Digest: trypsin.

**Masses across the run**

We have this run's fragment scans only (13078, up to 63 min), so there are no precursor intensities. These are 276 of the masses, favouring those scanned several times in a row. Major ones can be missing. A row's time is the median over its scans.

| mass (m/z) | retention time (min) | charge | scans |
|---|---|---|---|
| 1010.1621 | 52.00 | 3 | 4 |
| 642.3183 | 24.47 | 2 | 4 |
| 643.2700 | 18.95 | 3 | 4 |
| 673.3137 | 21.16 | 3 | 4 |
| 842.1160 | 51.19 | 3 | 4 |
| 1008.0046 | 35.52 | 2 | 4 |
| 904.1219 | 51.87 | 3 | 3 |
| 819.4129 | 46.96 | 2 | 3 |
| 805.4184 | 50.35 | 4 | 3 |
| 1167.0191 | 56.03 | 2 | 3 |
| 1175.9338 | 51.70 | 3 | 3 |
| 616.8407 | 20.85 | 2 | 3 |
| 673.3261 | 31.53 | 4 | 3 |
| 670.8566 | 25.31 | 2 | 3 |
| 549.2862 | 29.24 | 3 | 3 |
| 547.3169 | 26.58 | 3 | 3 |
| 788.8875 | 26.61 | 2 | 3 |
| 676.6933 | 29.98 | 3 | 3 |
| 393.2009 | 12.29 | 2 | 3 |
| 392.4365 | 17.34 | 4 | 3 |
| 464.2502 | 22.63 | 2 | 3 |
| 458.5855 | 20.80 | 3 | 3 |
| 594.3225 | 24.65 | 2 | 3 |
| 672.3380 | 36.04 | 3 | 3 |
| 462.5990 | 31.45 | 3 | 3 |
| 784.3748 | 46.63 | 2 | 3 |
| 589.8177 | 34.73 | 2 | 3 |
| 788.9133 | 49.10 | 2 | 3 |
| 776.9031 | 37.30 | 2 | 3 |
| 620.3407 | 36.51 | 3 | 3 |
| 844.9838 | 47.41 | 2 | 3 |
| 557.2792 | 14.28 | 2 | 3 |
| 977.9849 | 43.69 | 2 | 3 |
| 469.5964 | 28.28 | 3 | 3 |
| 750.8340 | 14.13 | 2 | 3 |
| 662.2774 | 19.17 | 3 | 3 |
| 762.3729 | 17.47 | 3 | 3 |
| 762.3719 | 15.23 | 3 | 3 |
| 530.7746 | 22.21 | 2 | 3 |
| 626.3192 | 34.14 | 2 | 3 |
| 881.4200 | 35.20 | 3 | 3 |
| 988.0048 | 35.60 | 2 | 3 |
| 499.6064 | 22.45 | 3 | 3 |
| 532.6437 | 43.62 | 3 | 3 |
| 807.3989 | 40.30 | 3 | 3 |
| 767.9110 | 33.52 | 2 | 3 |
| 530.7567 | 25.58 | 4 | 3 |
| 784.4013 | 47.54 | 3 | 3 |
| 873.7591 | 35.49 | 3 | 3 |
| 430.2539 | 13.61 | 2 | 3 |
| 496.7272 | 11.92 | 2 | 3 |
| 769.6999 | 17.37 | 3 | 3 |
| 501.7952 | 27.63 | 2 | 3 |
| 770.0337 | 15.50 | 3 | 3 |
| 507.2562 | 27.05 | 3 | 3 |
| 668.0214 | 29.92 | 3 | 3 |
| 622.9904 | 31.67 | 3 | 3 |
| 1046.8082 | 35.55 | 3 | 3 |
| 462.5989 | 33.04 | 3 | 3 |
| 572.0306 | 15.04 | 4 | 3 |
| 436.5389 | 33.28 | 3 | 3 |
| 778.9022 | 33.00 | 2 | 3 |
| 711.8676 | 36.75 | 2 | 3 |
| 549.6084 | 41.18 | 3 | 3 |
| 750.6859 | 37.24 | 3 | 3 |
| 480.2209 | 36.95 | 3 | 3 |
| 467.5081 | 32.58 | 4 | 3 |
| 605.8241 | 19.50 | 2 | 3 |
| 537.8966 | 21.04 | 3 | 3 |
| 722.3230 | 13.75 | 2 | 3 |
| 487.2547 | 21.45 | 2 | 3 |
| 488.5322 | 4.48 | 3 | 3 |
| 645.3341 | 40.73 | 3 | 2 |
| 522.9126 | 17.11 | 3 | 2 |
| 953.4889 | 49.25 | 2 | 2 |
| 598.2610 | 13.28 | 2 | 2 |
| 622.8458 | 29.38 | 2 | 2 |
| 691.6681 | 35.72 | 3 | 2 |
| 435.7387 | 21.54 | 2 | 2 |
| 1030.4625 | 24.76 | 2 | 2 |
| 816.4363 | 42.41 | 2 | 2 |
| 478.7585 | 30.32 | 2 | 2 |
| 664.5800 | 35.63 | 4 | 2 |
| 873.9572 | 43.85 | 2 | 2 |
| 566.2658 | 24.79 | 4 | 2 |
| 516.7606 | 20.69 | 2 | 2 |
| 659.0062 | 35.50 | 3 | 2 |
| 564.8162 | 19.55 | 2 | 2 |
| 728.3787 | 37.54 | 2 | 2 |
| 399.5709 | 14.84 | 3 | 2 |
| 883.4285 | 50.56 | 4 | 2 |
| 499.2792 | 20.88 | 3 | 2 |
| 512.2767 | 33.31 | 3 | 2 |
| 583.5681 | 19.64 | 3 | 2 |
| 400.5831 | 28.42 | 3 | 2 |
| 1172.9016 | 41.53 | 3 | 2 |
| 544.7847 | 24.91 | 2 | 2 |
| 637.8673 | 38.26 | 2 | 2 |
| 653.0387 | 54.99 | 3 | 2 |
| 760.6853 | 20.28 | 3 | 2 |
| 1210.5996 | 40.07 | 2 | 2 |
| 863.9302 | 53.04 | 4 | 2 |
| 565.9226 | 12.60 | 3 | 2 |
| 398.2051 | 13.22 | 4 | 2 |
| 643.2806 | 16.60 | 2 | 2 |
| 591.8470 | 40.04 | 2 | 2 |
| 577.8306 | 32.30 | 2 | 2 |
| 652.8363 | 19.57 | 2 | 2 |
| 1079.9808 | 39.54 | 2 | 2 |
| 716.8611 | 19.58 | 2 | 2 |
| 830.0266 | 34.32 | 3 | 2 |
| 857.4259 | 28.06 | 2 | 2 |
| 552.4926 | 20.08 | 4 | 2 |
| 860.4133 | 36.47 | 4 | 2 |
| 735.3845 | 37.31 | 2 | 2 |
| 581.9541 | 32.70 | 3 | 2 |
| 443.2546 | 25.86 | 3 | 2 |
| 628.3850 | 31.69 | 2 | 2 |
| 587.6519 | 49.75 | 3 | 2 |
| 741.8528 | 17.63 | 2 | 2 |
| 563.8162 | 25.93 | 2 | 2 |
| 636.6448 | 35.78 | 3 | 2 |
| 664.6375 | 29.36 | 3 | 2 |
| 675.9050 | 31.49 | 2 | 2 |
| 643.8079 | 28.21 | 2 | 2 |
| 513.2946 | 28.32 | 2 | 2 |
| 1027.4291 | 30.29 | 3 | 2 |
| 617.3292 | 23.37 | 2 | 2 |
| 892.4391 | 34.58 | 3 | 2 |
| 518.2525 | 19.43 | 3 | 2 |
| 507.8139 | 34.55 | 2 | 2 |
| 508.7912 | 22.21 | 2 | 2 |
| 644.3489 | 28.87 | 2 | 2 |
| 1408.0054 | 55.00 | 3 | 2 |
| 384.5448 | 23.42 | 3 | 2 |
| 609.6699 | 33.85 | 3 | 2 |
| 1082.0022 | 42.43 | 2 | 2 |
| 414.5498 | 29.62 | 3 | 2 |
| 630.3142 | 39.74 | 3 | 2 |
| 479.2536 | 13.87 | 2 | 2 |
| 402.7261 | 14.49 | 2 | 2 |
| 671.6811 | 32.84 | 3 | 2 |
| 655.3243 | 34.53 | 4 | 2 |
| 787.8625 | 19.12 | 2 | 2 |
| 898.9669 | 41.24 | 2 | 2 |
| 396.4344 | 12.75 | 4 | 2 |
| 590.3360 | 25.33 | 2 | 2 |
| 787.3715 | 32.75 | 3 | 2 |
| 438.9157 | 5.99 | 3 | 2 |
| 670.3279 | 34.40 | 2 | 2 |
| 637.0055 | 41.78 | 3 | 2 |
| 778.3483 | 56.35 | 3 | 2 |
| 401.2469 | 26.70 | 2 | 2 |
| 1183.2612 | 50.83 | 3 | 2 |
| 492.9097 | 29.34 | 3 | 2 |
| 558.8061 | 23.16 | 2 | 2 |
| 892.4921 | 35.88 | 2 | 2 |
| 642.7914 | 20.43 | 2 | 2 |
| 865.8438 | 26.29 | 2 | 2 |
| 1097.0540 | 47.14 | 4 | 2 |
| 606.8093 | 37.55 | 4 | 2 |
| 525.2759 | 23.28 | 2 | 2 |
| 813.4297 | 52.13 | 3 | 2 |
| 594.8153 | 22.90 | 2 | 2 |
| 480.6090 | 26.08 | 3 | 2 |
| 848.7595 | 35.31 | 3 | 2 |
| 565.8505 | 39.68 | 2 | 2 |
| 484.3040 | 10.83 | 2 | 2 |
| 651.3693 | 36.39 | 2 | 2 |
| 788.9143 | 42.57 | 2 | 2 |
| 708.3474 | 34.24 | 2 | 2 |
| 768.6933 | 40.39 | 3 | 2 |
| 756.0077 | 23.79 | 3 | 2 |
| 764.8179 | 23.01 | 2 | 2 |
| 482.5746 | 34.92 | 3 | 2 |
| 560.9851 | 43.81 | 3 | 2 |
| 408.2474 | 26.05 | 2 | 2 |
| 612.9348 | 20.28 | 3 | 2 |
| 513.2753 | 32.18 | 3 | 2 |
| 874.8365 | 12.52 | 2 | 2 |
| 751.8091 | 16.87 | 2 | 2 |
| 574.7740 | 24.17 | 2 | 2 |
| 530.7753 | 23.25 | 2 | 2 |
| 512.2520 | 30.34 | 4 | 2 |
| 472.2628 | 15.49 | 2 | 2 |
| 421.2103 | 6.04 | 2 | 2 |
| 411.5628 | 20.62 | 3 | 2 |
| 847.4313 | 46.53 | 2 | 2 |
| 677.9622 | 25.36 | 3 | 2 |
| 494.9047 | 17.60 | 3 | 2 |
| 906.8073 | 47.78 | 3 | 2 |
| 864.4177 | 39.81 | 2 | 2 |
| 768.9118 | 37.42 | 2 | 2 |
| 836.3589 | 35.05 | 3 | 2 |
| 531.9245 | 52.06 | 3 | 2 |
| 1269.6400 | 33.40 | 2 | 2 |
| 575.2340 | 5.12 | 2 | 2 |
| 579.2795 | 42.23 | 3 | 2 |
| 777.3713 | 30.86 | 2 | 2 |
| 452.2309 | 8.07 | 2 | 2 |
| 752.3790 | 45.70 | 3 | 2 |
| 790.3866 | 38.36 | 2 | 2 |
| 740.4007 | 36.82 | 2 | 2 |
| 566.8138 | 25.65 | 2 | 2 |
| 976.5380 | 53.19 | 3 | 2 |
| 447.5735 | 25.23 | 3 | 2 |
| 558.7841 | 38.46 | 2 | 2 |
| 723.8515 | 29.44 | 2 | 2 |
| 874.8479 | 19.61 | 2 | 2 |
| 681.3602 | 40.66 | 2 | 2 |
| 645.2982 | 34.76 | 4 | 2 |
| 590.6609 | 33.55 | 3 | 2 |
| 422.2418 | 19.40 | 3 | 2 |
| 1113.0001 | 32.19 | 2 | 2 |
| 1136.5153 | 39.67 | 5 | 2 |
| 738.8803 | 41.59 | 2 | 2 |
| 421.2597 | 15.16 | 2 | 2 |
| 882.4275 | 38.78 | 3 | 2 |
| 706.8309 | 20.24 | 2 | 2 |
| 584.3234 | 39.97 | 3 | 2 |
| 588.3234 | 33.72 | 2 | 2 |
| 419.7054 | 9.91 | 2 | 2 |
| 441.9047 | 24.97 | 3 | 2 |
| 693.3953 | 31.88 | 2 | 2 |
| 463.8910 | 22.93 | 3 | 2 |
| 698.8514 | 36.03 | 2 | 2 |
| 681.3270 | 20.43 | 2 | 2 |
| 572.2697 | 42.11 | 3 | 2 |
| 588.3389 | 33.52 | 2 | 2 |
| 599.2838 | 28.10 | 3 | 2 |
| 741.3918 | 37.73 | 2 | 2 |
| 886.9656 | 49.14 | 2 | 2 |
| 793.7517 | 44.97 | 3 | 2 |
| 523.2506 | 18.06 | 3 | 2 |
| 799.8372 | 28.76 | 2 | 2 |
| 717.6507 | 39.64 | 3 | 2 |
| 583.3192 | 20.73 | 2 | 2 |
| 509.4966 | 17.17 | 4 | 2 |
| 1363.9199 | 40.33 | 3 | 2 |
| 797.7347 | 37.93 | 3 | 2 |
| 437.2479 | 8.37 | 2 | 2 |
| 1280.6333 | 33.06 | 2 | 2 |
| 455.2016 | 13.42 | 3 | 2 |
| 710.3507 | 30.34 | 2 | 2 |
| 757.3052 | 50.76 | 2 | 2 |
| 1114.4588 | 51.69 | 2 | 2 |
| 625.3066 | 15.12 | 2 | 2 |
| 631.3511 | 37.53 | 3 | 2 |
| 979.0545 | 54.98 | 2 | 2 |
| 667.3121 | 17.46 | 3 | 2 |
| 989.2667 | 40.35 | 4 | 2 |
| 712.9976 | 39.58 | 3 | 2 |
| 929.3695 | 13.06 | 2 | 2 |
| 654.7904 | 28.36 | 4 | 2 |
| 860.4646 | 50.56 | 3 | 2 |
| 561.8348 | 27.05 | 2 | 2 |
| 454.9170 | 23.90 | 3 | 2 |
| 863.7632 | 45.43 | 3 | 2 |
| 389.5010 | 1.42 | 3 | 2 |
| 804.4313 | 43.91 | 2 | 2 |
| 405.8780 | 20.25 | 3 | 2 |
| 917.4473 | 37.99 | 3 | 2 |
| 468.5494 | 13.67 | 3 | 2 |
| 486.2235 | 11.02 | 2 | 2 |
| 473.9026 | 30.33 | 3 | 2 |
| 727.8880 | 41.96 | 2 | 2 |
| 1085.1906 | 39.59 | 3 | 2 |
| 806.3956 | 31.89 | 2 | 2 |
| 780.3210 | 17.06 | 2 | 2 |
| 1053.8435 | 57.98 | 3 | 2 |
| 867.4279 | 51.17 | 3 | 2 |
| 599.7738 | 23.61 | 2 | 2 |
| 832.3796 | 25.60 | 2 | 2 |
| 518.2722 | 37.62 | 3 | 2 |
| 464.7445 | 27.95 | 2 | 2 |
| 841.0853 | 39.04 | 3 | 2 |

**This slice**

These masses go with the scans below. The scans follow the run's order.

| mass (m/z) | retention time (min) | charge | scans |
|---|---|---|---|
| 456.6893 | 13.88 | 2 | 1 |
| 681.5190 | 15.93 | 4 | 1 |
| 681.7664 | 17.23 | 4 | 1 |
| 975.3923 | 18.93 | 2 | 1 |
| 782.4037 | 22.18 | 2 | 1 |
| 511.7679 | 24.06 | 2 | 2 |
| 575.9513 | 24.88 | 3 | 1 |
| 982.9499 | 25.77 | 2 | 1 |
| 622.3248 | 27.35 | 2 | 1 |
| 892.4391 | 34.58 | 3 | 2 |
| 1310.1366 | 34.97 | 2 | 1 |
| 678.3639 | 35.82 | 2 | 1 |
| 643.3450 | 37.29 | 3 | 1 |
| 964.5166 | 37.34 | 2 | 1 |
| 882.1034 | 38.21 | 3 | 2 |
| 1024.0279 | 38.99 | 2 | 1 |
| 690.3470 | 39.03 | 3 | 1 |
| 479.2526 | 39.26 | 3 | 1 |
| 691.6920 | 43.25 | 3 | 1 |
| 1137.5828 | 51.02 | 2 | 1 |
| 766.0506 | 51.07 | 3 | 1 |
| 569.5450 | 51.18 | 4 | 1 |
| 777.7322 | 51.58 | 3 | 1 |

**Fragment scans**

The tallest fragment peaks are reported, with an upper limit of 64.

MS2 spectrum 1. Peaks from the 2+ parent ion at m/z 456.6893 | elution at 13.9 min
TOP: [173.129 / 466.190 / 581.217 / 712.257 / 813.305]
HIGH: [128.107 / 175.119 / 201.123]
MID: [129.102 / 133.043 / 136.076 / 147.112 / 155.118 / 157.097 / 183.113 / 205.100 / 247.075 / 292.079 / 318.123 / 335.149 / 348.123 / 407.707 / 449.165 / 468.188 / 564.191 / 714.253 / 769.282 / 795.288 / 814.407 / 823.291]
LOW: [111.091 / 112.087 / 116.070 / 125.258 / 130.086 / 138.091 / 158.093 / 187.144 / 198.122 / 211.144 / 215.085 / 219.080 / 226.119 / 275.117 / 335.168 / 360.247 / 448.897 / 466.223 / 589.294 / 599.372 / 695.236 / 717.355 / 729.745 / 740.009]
Likeliest peptide: VTMN(+0.98)MC(+57.02)R
Confidence: 99%
Fragment assignments:
mz,ion
112.087,immonium R-NH3
133.043,immonium C(cam)
158.093,y1-NH3
173.129,a2
175.119,y1
183.113,b2-H2O
201.123,b2
219.080,internal MN(+0.98)-CO
247.075,internal MN(+0.98)
292.079,internal MC(+57.02)
318.123,y2-NH3
335.149,y2
348.123,y5-NH3²⁺
449.165,y3-NH3
466.190,y3
564.191,y4-NH3
581.217,y4
695.236,y5-NH3
712.257,y5
795.288,y6-H2O
813.305,y6

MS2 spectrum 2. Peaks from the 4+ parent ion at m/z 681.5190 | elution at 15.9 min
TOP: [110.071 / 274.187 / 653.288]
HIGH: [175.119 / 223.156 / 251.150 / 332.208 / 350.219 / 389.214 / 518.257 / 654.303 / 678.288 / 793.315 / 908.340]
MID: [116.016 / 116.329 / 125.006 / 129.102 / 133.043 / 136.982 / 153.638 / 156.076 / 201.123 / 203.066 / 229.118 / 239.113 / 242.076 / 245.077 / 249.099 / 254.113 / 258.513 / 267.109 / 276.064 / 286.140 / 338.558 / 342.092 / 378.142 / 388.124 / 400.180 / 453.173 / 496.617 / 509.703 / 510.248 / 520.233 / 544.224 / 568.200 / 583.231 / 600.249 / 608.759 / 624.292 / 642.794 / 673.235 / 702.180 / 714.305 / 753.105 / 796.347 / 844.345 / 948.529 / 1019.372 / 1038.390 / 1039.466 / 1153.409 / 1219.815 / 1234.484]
Likeliest peptide: HLVC(+57.02)NGDKDC(+57.02)LDGSDEDDC(+57.02)EDVR
Confidence: 99%
Fragment assignments:
mz,ion
110.071,immonium H
133.043,immonium C(cam)
175.119,y1
201.123,internal LD-CO
203.066,internal SD
223.156,a2
229.118,internal LD
245.077,internal DE
251.150,b2
274.187,y2
276.064,internal DC(+57.02)
286.140,internal LDG
332.208,b3-H2O
350.219,b3
389.214,y3
510.248,b4
518.257,y4
520.233,b9²⁺
568.200,y9-NH3²⁺
600.249,b10²⁺
624.292,b5
678.288,y5
714.305,b12²⁺
793.315,y6
796.347,b7
908.340,y7
1019.372,y8-H2O
1039.466,b9

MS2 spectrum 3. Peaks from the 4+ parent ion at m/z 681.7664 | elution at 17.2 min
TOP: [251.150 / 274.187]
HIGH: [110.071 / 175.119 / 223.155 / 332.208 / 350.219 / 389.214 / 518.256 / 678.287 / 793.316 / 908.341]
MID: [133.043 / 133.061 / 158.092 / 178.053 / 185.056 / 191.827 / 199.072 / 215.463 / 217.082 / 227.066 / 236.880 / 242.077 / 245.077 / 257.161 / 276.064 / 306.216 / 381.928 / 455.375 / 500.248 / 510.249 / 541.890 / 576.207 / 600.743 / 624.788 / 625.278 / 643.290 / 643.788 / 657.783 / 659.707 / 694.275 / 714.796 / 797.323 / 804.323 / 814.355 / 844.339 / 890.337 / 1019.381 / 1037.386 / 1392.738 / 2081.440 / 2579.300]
Relative to scan 2, the neutral mass is about 0.99 Da heavier. Shared peaks include that scan's b4, y1, y2, y3, y4, y5, y6 and y7. Shifted by that mass, divided by the ion's charge: scan 2's b5 to 625.278, b7 to 797.323, b10²⁺ to 600.743, b12²⁺ to 714.796.
Likeliest peptide: HLVC(+57.02)N(+0.98)GDKDC(+57.02)LDGSDEDDC(+57.02)EDVR
Confidence: 98%
Fragment assignments:
mz,ion
110.071,immonium H
133.043,immonium C(cam)
158.092,y1-NH3
175.119,y1
217.082,internal DE-CO
223.155,a2
227.066,internal DE-H2O
245.077,internal DE
251.150,b2
257.161,y2-NH3
274.187,y2
276.064,internal C(+57.02)N(+0.98)
332.208,b3-H2O
350.219,b3
389.214,y3
500.248,y4-H2O
510.249,b4
518.256,y4
600.743,b10²⁺
625.278,b5
678.287,y5
714.796,b12²⁺
793.316,y6
797.323,b7
844.339,b15²⁺
890.337,y7-H2O
908.341,y7
1019.381,y8-H2O
1037.386,y8

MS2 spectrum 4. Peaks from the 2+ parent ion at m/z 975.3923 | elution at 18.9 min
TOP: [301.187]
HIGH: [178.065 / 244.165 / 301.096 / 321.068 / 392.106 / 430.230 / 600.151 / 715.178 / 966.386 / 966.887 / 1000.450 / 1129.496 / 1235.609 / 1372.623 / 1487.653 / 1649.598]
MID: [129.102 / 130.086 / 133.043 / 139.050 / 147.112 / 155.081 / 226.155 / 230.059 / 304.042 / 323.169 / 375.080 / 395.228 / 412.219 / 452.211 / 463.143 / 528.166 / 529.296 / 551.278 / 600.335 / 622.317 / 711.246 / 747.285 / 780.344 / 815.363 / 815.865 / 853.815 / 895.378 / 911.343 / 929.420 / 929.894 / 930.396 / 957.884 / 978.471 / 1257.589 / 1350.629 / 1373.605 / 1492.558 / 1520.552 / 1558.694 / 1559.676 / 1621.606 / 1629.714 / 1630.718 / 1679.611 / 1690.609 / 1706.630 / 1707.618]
Likeliest peptide: unassigned

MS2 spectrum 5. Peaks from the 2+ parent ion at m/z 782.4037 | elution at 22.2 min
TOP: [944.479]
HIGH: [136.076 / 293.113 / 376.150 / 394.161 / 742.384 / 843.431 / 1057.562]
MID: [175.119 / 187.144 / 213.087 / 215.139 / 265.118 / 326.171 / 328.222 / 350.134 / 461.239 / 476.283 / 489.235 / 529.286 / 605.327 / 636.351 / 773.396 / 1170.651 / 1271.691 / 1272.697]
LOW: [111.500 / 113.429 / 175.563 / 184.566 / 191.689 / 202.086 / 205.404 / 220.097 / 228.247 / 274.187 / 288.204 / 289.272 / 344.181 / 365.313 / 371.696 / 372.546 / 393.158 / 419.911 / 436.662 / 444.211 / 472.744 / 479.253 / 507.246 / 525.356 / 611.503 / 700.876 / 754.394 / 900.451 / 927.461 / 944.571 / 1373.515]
Likeliest peptide: unknown

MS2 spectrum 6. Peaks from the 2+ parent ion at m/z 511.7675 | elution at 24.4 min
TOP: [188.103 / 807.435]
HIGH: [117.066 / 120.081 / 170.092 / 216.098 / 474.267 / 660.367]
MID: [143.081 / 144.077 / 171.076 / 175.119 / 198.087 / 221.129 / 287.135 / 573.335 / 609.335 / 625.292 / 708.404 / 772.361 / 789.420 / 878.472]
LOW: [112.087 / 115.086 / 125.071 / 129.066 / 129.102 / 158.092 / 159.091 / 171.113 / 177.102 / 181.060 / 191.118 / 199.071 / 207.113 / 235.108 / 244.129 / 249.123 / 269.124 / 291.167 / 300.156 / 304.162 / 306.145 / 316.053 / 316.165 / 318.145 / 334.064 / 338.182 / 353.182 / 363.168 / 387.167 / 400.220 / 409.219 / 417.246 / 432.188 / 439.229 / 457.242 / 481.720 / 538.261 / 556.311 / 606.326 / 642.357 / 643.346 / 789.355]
Likeliest peptide: (+57.02)-SAFSVGLER
Confidence: 85%
Fragment assignments:
mz,ion
112.087,immonium R-NH3
117.066,a1
120.081,immonium F
158.092,y1-NH3
171.113,internal GL
175.119,y1
188.103,a2
198.087,b2-H2O
207.113,internal FS-CO
216.098,b2
235.108,internal FS
244.129,internal SVG
287.135,y2-NH3
300.156,internal GLE
304.162,y2
306.145,internal AFS
363.168,b3
400.220,y3-NH3
417.246,y3
432.188,b4-H2O
457.242,y4-NH3
474.267,y4
556.311,y5-NH3
573.335,y5
642.357,y6-H2O
643.346,y6-NH3
660.367,y6
789.420,y7-H2O
807.435,y7
878.472,y8

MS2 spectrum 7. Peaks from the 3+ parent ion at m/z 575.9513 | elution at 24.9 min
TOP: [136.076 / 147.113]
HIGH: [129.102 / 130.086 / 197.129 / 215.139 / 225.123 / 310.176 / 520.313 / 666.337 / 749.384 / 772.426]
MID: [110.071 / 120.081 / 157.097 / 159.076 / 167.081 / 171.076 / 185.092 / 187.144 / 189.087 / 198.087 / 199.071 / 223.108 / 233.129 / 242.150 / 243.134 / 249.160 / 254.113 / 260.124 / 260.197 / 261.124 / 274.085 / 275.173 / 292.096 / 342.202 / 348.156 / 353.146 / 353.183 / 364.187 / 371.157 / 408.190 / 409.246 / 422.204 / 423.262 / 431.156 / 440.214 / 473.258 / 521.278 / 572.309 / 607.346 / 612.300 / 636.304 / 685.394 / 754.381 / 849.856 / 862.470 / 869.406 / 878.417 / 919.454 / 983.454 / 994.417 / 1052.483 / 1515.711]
Likeliest peptide: ELQSATINDM(+15.99)SPYIK
Confidence: 99%
Fragment assignments:
mz,ion
129.102,y1-H2O
130.086,y1-NH3
136.076,immonium Y
147.113,y1
215.139,a2
225.123,b2-H2O
243.134,b2
260.124,internal SAT
260.197,y2
348.156,internal SPY
353.183,b3-H2O
423.262,y3
440.214,b4-H2O
520.313,y4
607.346,y5
612.300,b6-H2O
754.381,y6
869.406,y7
919.454,y8-CH4SO
983.454,y8

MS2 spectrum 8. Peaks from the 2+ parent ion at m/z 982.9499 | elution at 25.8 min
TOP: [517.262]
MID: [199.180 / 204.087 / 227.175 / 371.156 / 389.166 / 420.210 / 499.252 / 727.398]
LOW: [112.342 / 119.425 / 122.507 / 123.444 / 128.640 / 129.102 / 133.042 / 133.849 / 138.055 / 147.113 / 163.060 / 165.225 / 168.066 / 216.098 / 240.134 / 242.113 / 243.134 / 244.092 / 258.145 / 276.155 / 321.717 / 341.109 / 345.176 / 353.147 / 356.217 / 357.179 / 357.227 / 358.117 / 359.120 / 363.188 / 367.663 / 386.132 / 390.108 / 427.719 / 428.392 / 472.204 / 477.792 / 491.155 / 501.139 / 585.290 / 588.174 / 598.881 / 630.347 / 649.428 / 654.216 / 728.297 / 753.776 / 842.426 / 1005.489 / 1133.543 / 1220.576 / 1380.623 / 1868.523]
Likeliest peptide: ILENDC(+57.02)SQYDPIPGSEK
Confidence: 99%
Fragment assignments:
mz,ion
129.102,y1-H2O
133.042,immonium C(cam)
147.113,y1
199.180,a2
216.098,internal SQ
227.175,b2
242.113,internal PGS
243.134,internal LE
244.092,internal EN
258.145,y2-H2O
276.155,y2
341.109,internal END-H2O
345.176,y3-H2O
356.217,b3
357.179,internal LEN
359.120,internal END
363.188,y3
371.156,internal PGSE
390.108,internal NDC(+57.02)
420.210,y4
472.204,internal LEND
491.155,internal DC(+57.02)SQ
499.252,y5-H2O
517.262,y5
585.290,b5
630.347,y6
727.398,y7
728.297,b6-NH3
842.426,y8
1005.489,y9
1133.543,y10
1220.576,y11

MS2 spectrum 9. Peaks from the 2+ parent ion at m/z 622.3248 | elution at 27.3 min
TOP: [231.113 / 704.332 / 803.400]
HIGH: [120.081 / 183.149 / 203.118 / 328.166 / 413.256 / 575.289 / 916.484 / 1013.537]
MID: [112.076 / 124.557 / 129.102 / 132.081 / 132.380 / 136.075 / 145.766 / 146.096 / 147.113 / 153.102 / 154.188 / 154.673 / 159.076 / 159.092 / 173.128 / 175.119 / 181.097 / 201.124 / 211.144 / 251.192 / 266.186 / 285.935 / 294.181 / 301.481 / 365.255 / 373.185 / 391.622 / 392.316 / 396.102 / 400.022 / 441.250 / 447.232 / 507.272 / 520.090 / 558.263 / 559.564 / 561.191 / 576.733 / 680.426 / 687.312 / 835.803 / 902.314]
Likeliest peptide: (+26.02)-FGPLVEQGQSR
Confidence: 90%
Fragment assignments:
mz,ion
120.081,immonium F
146.096,a1
175.119,y1
183.149,internal PL-CO
203.118,a2
211.144,internal PL
231.113,b2
328.166,b3
373.185,y3-NH3
413.256,a4
441.250,b4
447.232,y4
507.272,y9²⁺
558.263,y5-NH3
575.289,y5
687.312,y6-NH3
704.332,y6
803.400,y7
916.484,y8
1013.537,y9

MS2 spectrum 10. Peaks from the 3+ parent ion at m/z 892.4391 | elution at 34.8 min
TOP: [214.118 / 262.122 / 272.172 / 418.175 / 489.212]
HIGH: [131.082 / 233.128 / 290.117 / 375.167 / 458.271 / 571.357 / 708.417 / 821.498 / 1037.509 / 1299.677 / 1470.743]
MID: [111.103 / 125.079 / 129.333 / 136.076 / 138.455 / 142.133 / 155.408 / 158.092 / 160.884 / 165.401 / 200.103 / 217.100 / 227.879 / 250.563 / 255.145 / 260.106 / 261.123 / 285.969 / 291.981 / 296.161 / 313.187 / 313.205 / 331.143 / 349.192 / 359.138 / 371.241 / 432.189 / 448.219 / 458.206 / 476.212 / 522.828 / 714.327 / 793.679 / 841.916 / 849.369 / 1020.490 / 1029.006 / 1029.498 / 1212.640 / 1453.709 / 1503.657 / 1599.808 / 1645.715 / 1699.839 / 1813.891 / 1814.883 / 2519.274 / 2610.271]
Likeliest peptide: (+57.02)-TMQALPYNTQGNSNNYLHLSVPR
Confidence: 65%
Could also be: TM(+57.02)QALPYNTQGNSNNYLHLSVPR [5%]
Fragment assignments, assuming the first:
mz,ion
131.082,a1
136.076,immonium Y
158.092,y1-NH3
200.103,internal QA
233.128,internal PY-CO
255.145,y2-NH3
260.106,internal MQ
261.123,internal PY
262.122,a2
272.172,y2
290.117,b2
313.187,internal QAL
331.143,internal MQA
371.241,y3
375.167,internal PYN
418.175,b3
458.271,y4
476.212,internal PYNT
489.212,b4
571.357,y5
708.417,y6
821.498,y7
841.916,y15-NH3²⁺
1037.509,y18²⁺
1212.640,y10
1299.677,y11
1453.709,y13-NH3
1470.743,y13
1699.839,y15
1813.891,y16
1814.883,y16 M+1

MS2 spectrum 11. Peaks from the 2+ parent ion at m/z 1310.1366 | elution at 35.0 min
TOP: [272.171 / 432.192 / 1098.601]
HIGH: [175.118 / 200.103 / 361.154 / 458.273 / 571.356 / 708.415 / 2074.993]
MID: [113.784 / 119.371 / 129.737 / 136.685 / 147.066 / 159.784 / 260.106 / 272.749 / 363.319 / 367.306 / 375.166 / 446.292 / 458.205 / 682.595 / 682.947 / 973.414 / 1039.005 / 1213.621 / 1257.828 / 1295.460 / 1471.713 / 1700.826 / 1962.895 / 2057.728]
Likeliest peptide: TMQALPYNTQGNSN(+0.98)NYLHLSVPR
Confidence: 98%
Fragment assignments:
mz,ion
175.118,y1
200.103,internal QA
260.106,internal MQ
272.171,y2
361.154,b3
375.166,internal PYN
432.192,b4
458.273,y4
571.356,y5
708.415,y6
1098.601,y9
1213.621,y10
1471.713,y13
1700.826,y15
2074.993,y18

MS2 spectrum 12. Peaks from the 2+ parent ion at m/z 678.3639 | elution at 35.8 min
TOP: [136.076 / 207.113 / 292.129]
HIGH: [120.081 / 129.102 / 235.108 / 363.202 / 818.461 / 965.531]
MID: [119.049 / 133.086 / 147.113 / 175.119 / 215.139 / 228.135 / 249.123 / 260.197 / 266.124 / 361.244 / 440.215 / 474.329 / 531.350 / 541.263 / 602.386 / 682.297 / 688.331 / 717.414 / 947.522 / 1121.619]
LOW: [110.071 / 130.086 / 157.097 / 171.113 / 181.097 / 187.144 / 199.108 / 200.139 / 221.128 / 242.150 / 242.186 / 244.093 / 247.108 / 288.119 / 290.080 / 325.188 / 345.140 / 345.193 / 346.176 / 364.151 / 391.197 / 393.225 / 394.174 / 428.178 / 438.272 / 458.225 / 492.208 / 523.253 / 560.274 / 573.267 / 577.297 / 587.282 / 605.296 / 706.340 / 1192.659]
Likeliest peptide: YAGVFTDAGLTLK
Confidence: 99%
Fragment assignments:
mz,ion
120.081,immonium F
129.102,y1-H2O
130.086,y1-NH3
136.076,immonium Y
147.113,y1
157.097,internal GV
171.113,internal GL
187.144,internal LT-CO
207.113,a2
215.139,internal LT
221.128,internal FT-CO
228.135,internal AGV
235.108,b2
242.150,internal AGL
242.186,y2-H2O
244.093,internal DAG
249.123,internal FT
260.197,y2
288.119,internal TDA
292.129,b3
345.140,internal TDAG
361.244,y3
363.202,a4
364.151,internal FTD
391.197,b4
474.329,y4
531.350,y5
602.386,y6
717.414,y7
818.461,y8
947.522,y9-H2O
965.531,y9
1121.619,y11
1192.659,y12

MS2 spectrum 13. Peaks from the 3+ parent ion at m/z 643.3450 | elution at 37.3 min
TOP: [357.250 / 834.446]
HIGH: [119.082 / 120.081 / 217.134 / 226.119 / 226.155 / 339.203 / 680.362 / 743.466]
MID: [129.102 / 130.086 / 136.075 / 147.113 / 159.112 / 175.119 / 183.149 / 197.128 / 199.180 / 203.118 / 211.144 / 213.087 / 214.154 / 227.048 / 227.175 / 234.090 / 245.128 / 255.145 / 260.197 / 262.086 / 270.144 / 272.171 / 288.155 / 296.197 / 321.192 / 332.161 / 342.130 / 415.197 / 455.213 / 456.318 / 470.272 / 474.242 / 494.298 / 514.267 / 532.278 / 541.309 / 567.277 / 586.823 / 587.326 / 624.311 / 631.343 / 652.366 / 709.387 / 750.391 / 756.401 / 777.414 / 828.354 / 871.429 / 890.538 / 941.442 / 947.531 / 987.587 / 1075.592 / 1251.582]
Likeliest peptide: TC(+57.02)PKPDELPFSTVVPLK
Confidence: 99%
Fragment assignments:
mz,ion
120.081,immonium F
129.102,y1-H2O
130.086,y1-NH3
147.113,y1
234.090,a2
260.197,y2
262.086,b2
270.144,internal STV-H2O
288.155,internal STV
296.197,internal VVP
332.161,internal PFS
342.130,internal PDE
357.250,y3
455.213,internal PDEL
456.318,y4
494.298,y9²⁺
532.278,internal PFSTV
567.277,internal PKPDE
631.343,internal PFSTVV
680.362,internal PKPDEL
743.466,y7
828.354,b7
890.538,y8
941.442,b8
987.587,y9

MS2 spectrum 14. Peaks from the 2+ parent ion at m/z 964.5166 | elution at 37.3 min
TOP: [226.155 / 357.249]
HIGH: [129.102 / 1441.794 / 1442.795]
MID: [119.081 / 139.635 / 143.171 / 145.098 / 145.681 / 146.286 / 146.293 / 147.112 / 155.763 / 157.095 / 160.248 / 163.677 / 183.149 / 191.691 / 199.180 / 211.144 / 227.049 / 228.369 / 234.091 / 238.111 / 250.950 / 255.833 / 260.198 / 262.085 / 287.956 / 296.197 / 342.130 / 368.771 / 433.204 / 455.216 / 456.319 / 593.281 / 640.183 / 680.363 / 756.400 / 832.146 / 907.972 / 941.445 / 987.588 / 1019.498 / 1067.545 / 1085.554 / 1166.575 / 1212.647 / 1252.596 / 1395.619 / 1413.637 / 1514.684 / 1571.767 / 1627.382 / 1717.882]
The same neutral mass as scan 13, in a different charge state and at about the same time. Shared peaks include that scan's b2, b8, y1, y2, y3, y4 and y9.
Likeliest peptide: TC(+57.02)PKPDELPFSTVVPLK
Confidence: 99%
Fragment assignments:
mz,ion
129.102,y1-H2O
147.112,y1
234.091,a2
260.198,y2
262.085,b2
296.197,internal VVP
342.130,internal PDE
357.249,y3
455.216,internal PDEL
456.319,y4
593.281,b10²⁺
680.363,internal PKPDEL
941.445,b8
987.588,y9
1441.794,y13
1442.795,y13 M+1
1571.767,b14

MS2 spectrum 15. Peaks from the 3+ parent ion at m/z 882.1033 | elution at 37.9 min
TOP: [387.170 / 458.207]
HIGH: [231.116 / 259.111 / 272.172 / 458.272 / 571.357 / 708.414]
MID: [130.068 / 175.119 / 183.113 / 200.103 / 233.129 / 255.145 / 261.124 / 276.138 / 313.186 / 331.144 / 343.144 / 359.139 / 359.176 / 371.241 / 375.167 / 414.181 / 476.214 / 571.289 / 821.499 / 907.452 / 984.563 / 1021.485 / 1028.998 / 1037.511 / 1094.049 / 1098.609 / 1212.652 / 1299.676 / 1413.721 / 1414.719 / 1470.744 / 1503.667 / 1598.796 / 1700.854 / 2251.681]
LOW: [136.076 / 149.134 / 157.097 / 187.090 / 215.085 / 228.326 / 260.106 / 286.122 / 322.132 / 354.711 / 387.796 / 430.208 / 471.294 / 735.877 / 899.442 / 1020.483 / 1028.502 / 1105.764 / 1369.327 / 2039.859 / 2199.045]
Against scan 11, the neutral mass is about 25.03 Da heavier. The peaks in common include scan 11's y1, y2, y4, y5, y6 and y9.
Likeliest peptide: (+26.02)-TMQALPYNTQGNSNNYLHLSVPR
Confidence: 85%
Fragment assignments:
mz,ion
136.076,immonium Y
175.119,y1
200.103,internal QA
231.116,a2
233.129,internal PY-CO
255.145,y2-NH3
259.111,b2
260.106,internal MQ
261.124,internal PY
272.172,y2
313.186,internal QAL
331.144,internal MQA
354.711,y6²⁺
359.176,a3
371.241,y3
375.167,internal PYN
387.170,b3
430.208,a4
458.207,b4
458.272,y4
476.214,internal PYNT
571.289,b5
571.357,y5
708.414,y6
735.877,y13²⁺
821.499,y7
907.452,y16²⁺
984.563,y8
1028.998,y18-NH3²⁺
1037.511,y18²⁺
1094.049,y19²⁺
1098.609,y9
1212.652,y10
1299.676,y11
1413.721,y12
1414.719,y12 M+1
1470.744,y13
1598.796,y14

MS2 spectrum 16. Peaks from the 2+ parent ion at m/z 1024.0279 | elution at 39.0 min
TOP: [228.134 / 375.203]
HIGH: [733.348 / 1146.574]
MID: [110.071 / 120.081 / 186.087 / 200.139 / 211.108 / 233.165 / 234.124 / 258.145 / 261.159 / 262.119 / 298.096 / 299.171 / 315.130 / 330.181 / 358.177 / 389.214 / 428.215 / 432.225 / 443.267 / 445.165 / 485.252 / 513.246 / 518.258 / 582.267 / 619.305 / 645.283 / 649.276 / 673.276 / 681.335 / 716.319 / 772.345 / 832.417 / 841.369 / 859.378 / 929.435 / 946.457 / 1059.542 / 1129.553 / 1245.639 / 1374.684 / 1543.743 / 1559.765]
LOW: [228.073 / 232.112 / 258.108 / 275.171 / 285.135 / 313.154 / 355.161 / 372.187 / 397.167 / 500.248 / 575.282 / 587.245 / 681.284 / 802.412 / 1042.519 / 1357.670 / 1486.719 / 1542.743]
Likeliest peptide: INFLGQEVSLNVNTENQK
Confidence: 99%
Fragment assignments:
mz,ion
120.081,immonium F
186.087,internal GQ
200.139,a2
211.108,b2-NH3
228.134,b2
233.165,internal FL-CO
234.124,internal NF-CO
258.108,internal QE
258.145,y2-NH3
261.159,internal FL
262.119,internal NF
275.171,y2
299.171,internal LGQ
315.130,internal GQE
358.177,b3-NH3
372.187,y3-NH3
375.203,b3
389.214,y3
428.215,internal LGQE
432.225,internal NFLG
500.248,y4-H2O
518.258,y4
619.305,y5
716.319,y6-NH3
733.348,y6
802.412,b7
832.417,y7
929.435,y8-NH3
946.457,y8
1042.519,y9-NH3
1059.542,y9
1129.553,y10-NH3
1146.574,y10
1245.639,y11
1357.670,y12-NH3
1374.684,y12
1542.743,y14-NH3
1543.743,y14-NH3 M+1
1559.765,y14

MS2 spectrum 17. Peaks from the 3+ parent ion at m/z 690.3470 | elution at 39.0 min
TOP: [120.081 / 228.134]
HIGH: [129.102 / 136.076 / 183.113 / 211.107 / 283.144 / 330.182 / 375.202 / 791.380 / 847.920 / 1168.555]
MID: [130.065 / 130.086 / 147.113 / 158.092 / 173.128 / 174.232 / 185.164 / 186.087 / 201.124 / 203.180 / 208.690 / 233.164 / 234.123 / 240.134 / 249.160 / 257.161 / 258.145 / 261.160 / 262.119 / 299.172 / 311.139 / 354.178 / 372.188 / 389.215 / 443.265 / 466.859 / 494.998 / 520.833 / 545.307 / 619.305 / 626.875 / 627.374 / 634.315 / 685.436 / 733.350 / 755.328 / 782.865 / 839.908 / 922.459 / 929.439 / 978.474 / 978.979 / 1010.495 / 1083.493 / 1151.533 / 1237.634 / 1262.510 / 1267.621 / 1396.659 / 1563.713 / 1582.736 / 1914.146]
Likeliest peptide: not identified

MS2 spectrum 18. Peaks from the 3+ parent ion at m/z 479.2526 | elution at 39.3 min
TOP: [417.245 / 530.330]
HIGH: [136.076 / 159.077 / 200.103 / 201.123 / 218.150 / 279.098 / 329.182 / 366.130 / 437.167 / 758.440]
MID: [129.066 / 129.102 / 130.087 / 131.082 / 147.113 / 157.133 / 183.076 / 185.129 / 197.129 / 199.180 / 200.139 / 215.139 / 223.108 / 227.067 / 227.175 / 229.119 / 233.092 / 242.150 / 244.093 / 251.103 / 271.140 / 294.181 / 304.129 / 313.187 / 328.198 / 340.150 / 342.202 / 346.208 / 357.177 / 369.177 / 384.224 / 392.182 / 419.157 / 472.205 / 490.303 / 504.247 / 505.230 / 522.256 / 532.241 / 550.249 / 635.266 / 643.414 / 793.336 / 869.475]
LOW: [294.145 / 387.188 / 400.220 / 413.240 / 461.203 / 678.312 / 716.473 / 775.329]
Likeliest peptide: ASYDLQDLLAQAK
Confidence: 99%
Fragment assignments:
mz,ion
129.102,y1-H2O
130.087,y1-NH3
131.082,a2
136.076,immonium Y
147.113,y1
157.133,internal LA-CO
159.077,b2
185.129,internal LA
199.180,internal LL-CO
200.103,internal AQ
200.139,y2-H2O
201.123,y2-NH3
218.150,y2
223.108,internal SY-CO
227.175,internal LL
229.119,internal DL
233.092,internal SY-H2O
242.150,internal LQ
244.093,internal QD
251.103,internal SY
271.140,internal AQA
279.098,internal YD
294.145,a3
304.129,b3-H2O
313.187,internal LAQ
328.198,y3-H2O
329.182,y3-NH3
342.202,internal DLL
346.208,y3
357.177,internal DLQ
366.130,internal SYD
384.224,internal LAQA
392.182,internal YDL
400.220,y4-NH3
413.240,internal DLLA
417.245,y4
419.157,b4-H2O
437.167,b4
472.205,internal DLQD
522.256,a5
530.330,y5
532.241,b5-H2O
550.249,b5
643.414,y6
678.312,b6
758.440,y7
775.329,b7-H2O
793.336,b7
869.475,y8-NH3

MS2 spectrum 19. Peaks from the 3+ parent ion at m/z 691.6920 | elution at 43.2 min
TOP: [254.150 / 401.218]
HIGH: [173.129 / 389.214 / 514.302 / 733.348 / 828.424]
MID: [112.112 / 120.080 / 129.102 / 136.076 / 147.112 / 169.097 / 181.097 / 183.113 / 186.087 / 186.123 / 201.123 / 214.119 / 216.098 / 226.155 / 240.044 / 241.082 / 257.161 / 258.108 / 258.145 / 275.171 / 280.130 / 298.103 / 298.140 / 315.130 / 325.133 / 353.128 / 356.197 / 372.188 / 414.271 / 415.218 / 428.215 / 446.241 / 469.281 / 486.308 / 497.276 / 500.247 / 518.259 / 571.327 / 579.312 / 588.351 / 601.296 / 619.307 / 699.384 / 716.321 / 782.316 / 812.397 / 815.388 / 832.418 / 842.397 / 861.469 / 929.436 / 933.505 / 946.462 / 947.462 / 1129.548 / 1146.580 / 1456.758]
Against scan 16, this peptide measures about 26.01 Da heavier. The peaks in common include scan 16's y2, y3, y4, y5, y6, y7, y8 and y10. Moved by the same mass: that scan's b2 to 254.150, b3 to 401.218, b7 to 828.424.
Likeliest peptide: (+26.02)-INFLGQEVSLNVNTENQK
Confidence: 90%
Fragment assignments:
mz,ion
112.112,a1
120.080,immonium F
129.102,y1-H2O
147.112,y1
173.129,internal SL-CO
183.113,internal SL-H2O
186.087,internal GQ
186.123,internal NV-CO
201.123,internal SL
214.119,internal NV
216.098,internal NT
226.155,a2
254.150,b2
257.161,y2-H2O
258.108,internal QE
258.145,y2-NH3
275.171,y2
315.130,internal GQE
372.188,y3-NH3
389.214,y3
401.218,b3
428.215,internal LGQE
446.241,internal FLGQ
486.308,a4
497.276,b4-NH3
500.247,y4-H2O
514.302,b4
518.259,y4
571.327,b5
601.296,y5-H2O
619.307,y5
699.384,b6
716.321,y6-NH3
733.348,y6
815.388,y7-NH3
828.424,b7
832.418,y7
929.436,y8-NH3
946.462,y8
947.462,y8 M+1
1129.548,y10-NH3
1146.580,y10

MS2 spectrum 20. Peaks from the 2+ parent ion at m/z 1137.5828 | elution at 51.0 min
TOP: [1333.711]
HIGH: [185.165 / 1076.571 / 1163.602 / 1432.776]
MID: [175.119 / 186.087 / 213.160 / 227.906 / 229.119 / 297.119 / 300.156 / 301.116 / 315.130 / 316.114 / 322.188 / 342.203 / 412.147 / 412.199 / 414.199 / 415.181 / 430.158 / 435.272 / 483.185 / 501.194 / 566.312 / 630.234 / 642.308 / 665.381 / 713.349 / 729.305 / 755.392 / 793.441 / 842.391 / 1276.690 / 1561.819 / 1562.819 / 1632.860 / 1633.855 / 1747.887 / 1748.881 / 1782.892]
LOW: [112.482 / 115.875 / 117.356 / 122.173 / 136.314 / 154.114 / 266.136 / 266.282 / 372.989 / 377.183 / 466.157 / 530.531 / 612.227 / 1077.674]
Likeliest peptide: IVEGQDAEVGLSPWQVMLFR
Confidence: 99%
Fragment assignments:
mz,ion
175.119,y1
185.165,a2
186.087,internal GQ
213.160,b2
229.119,internal VE
297.119,internal EGQ-H2O
300.156,internal AEV
301.116,internal GQD
315.130,internal EGQ
316.114,internal DAE
322.188,y2
342.203,b3
412.199,internal PWQ
414.199,internal VEGQ
415.181,internal DAEV
430.158,internal EGQD
435.272,y3
566.312,y4
642.308,b6
665.381,y5
713.349,b7
755.392,internal PWQVML
793.441,y6
842.391,b8
1076.571,y8
1163.602,y9
1276.690,y10
1333.711,y11
1432.776,y12
1561.819,y13
1562.819,y13 M+1
1632.860,y14
1633.855,y14 M+1
1747.887,y15
1748.881,y15 M+1

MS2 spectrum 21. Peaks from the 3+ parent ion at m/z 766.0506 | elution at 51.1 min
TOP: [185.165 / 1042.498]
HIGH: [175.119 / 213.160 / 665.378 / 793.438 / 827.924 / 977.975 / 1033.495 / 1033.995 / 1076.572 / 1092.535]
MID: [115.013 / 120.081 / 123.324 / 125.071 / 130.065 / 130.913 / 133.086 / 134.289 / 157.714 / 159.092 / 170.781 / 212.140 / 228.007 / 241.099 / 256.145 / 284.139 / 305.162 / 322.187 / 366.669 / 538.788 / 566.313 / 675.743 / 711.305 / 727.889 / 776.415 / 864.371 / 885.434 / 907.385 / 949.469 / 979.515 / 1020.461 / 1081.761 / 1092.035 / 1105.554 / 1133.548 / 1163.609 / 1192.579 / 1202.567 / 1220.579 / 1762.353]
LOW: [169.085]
Compared with scan 20, the neutral mass is about 21.98 Da heavier. Shared peaks include that scan's b2, y1, y2, y4, y5, y6, y8 and y9. Moved by the same mass: that scan's b8 to 864.371.
Likeliest peptide: IVEGQDAEVGLSPWQVMLFR and a sodium ion in place of a proton (+21.982 Da), position not fixed by the fragments
Confidence: 90%
Fragment assignments:
mz,ion
120.081,immonium F
159.092,immonium W
175.119,y1
185.165,a2
213.160,b2
256.145,internal PW-CO
284.139,internal PW
305.162,y2-NH3
322.187,y2
538.788,y8²⁺
566.313,y4
665.378,y5
776.415,y6-NH3
793.438,y6
827.924,y14²⁺
864.371,b8
885.434,y15²⁺
949.469,y16²⁺
977.975,y17²⁺
979.515,y7
1020.461,b10
1033.495,y18-H2O²⁺
1033.995,y18-NH3²⁺
1042.498,y18²⁺
1076.572,y8
1092.035,y19²⁺
1092.535,y19²⁺ M+1
1105.554,a11
1133.548,b11
1163.609,y9
1192.579,a12
1202.567,b12-H2O
1220.579,b12

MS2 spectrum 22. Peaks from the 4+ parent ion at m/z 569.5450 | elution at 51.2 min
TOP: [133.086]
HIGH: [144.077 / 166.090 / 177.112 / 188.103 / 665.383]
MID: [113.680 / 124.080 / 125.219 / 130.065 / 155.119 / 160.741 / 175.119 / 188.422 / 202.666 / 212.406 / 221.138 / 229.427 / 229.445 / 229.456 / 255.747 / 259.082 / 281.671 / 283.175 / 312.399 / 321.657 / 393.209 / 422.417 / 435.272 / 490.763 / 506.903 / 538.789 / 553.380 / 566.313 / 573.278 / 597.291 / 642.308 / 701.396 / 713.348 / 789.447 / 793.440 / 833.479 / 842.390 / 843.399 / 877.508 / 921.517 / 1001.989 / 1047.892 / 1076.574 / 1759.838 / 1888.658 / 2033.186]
Likeliest peptide: IVEGQDAEVGLSPWQVMLFR picked at isotope +1
Confidence: 90%
Fragment assignments:
mz,ion
175.119,y1
435.272,y3
538.789,y8²⁺
566.313,y4
642.308,b6
665.383,y5
713.348,b7
793.440,y6
842.390,b8
843.399,b8 M+1
1076.574,y8

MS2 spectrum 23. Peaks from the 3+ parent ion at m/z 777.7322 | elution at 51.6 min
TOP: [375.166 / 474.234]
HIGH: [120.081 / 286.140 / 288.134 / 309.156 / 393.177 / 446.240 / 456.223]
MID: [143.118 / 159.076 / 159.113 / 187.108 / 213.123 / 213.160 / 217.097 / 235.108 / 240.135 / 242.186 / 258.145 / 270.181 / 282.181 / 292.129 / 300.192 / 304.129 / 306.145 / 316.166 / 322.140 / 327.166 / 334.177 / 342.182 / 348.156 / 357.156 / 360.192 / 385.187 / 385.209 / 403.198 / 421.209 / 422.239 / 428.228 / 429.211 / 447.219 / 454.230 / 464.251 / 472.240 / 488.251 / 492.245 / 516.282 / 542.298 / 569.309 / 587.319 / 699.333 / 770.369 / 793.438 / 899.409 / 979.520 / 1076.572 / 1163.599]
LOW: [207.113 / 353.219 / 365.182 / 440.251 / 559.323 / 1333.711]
Likeliest peptide: (+57.02)-IVEGQDAEVGLSPWQVMLFR
Confidence: 25%
Could also be: IVEGQD(+57.02)AEVGLSPWQVMLFR [5%]
Fragment assignments, assuming the first:
mz,ion
120.081,immonium F
143.118,a1
242.186,a2
270.181,b2
699.333,b6
770.369,b7
793.438,y6
899.409,b8
979.520,y7
1076.572,y8
1163.599,y9
1333.711,y11

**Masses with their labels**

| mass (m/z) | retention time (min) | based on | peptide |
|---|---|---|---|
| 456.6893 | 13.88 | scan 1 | VTMN(+0.98)MC(+57.02)R |
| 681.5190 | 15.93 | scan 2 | HLVC(+57.02)NGDKDC(+57.02)LDGSDEDDC(+57.02)EDVR |
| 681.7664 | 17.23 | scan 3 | HLVC(+57.02)N(+0.98)GDKDC(+57.02)LDGSDEDDC(+57.02)EDVR |
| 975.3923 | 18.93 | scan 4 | no label |
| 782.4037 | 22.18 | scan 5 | no label |
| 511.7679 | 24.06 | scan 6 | (+57.02)-SAFSVGLER |
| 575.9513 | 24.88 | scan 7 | ELQSATINDM(+15.99)SPYIK |
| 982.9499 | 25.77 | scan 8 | ILENDC(+57.02)SQYDPIPGSEK |
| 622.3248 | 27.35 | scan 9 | (+26.02)-FGPLVEQGQSR |
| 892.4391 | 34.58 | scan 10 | (+57.02)-TMQALPYNTQGNSNNYLHLSVPR (uncertain) |
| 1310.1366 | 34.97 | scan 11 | TMQALPYNTQGNSN(+0.98)NYLHLSVPR |
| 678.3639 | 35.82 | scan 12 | YAGVFTDAGLTLK |
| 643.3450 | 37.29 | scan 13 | TC(+57.02)PKPDELPFSTVVPLK |
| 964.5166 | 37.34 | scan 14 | TC(+57.02)PKPDELPFSTVVPLK |
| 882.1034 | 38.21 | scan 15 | (+26.02)-TMQALPYNTQGNSNNYLHLSVPR |
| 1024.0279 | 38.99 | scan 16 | INFLGQEVSLNVNTENQK |
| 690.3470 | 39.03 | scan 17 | no label |
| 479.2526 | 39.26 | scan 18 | ASYDLQDLLAQAK |
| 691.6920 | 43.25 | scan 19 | (+26.02)-INFLGQEVSLNVNTENQK |
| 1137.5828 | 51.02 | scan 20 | IVEGQDAEVGLSPWQVMLFR |
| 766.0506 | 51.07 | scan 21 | IVEGQDAEVGLSPWQVMLFR with a sodium ion in place of a proton (+21.982 Da) (unlocalised) |
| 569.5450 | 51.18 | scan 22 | IVEGQDAEVGLSPWQVMLFR picked at isotope +1 |
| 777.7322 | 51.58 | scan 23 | (+57.02)-IVEGQDAEVGLSPWQVMLFR (only a guess) |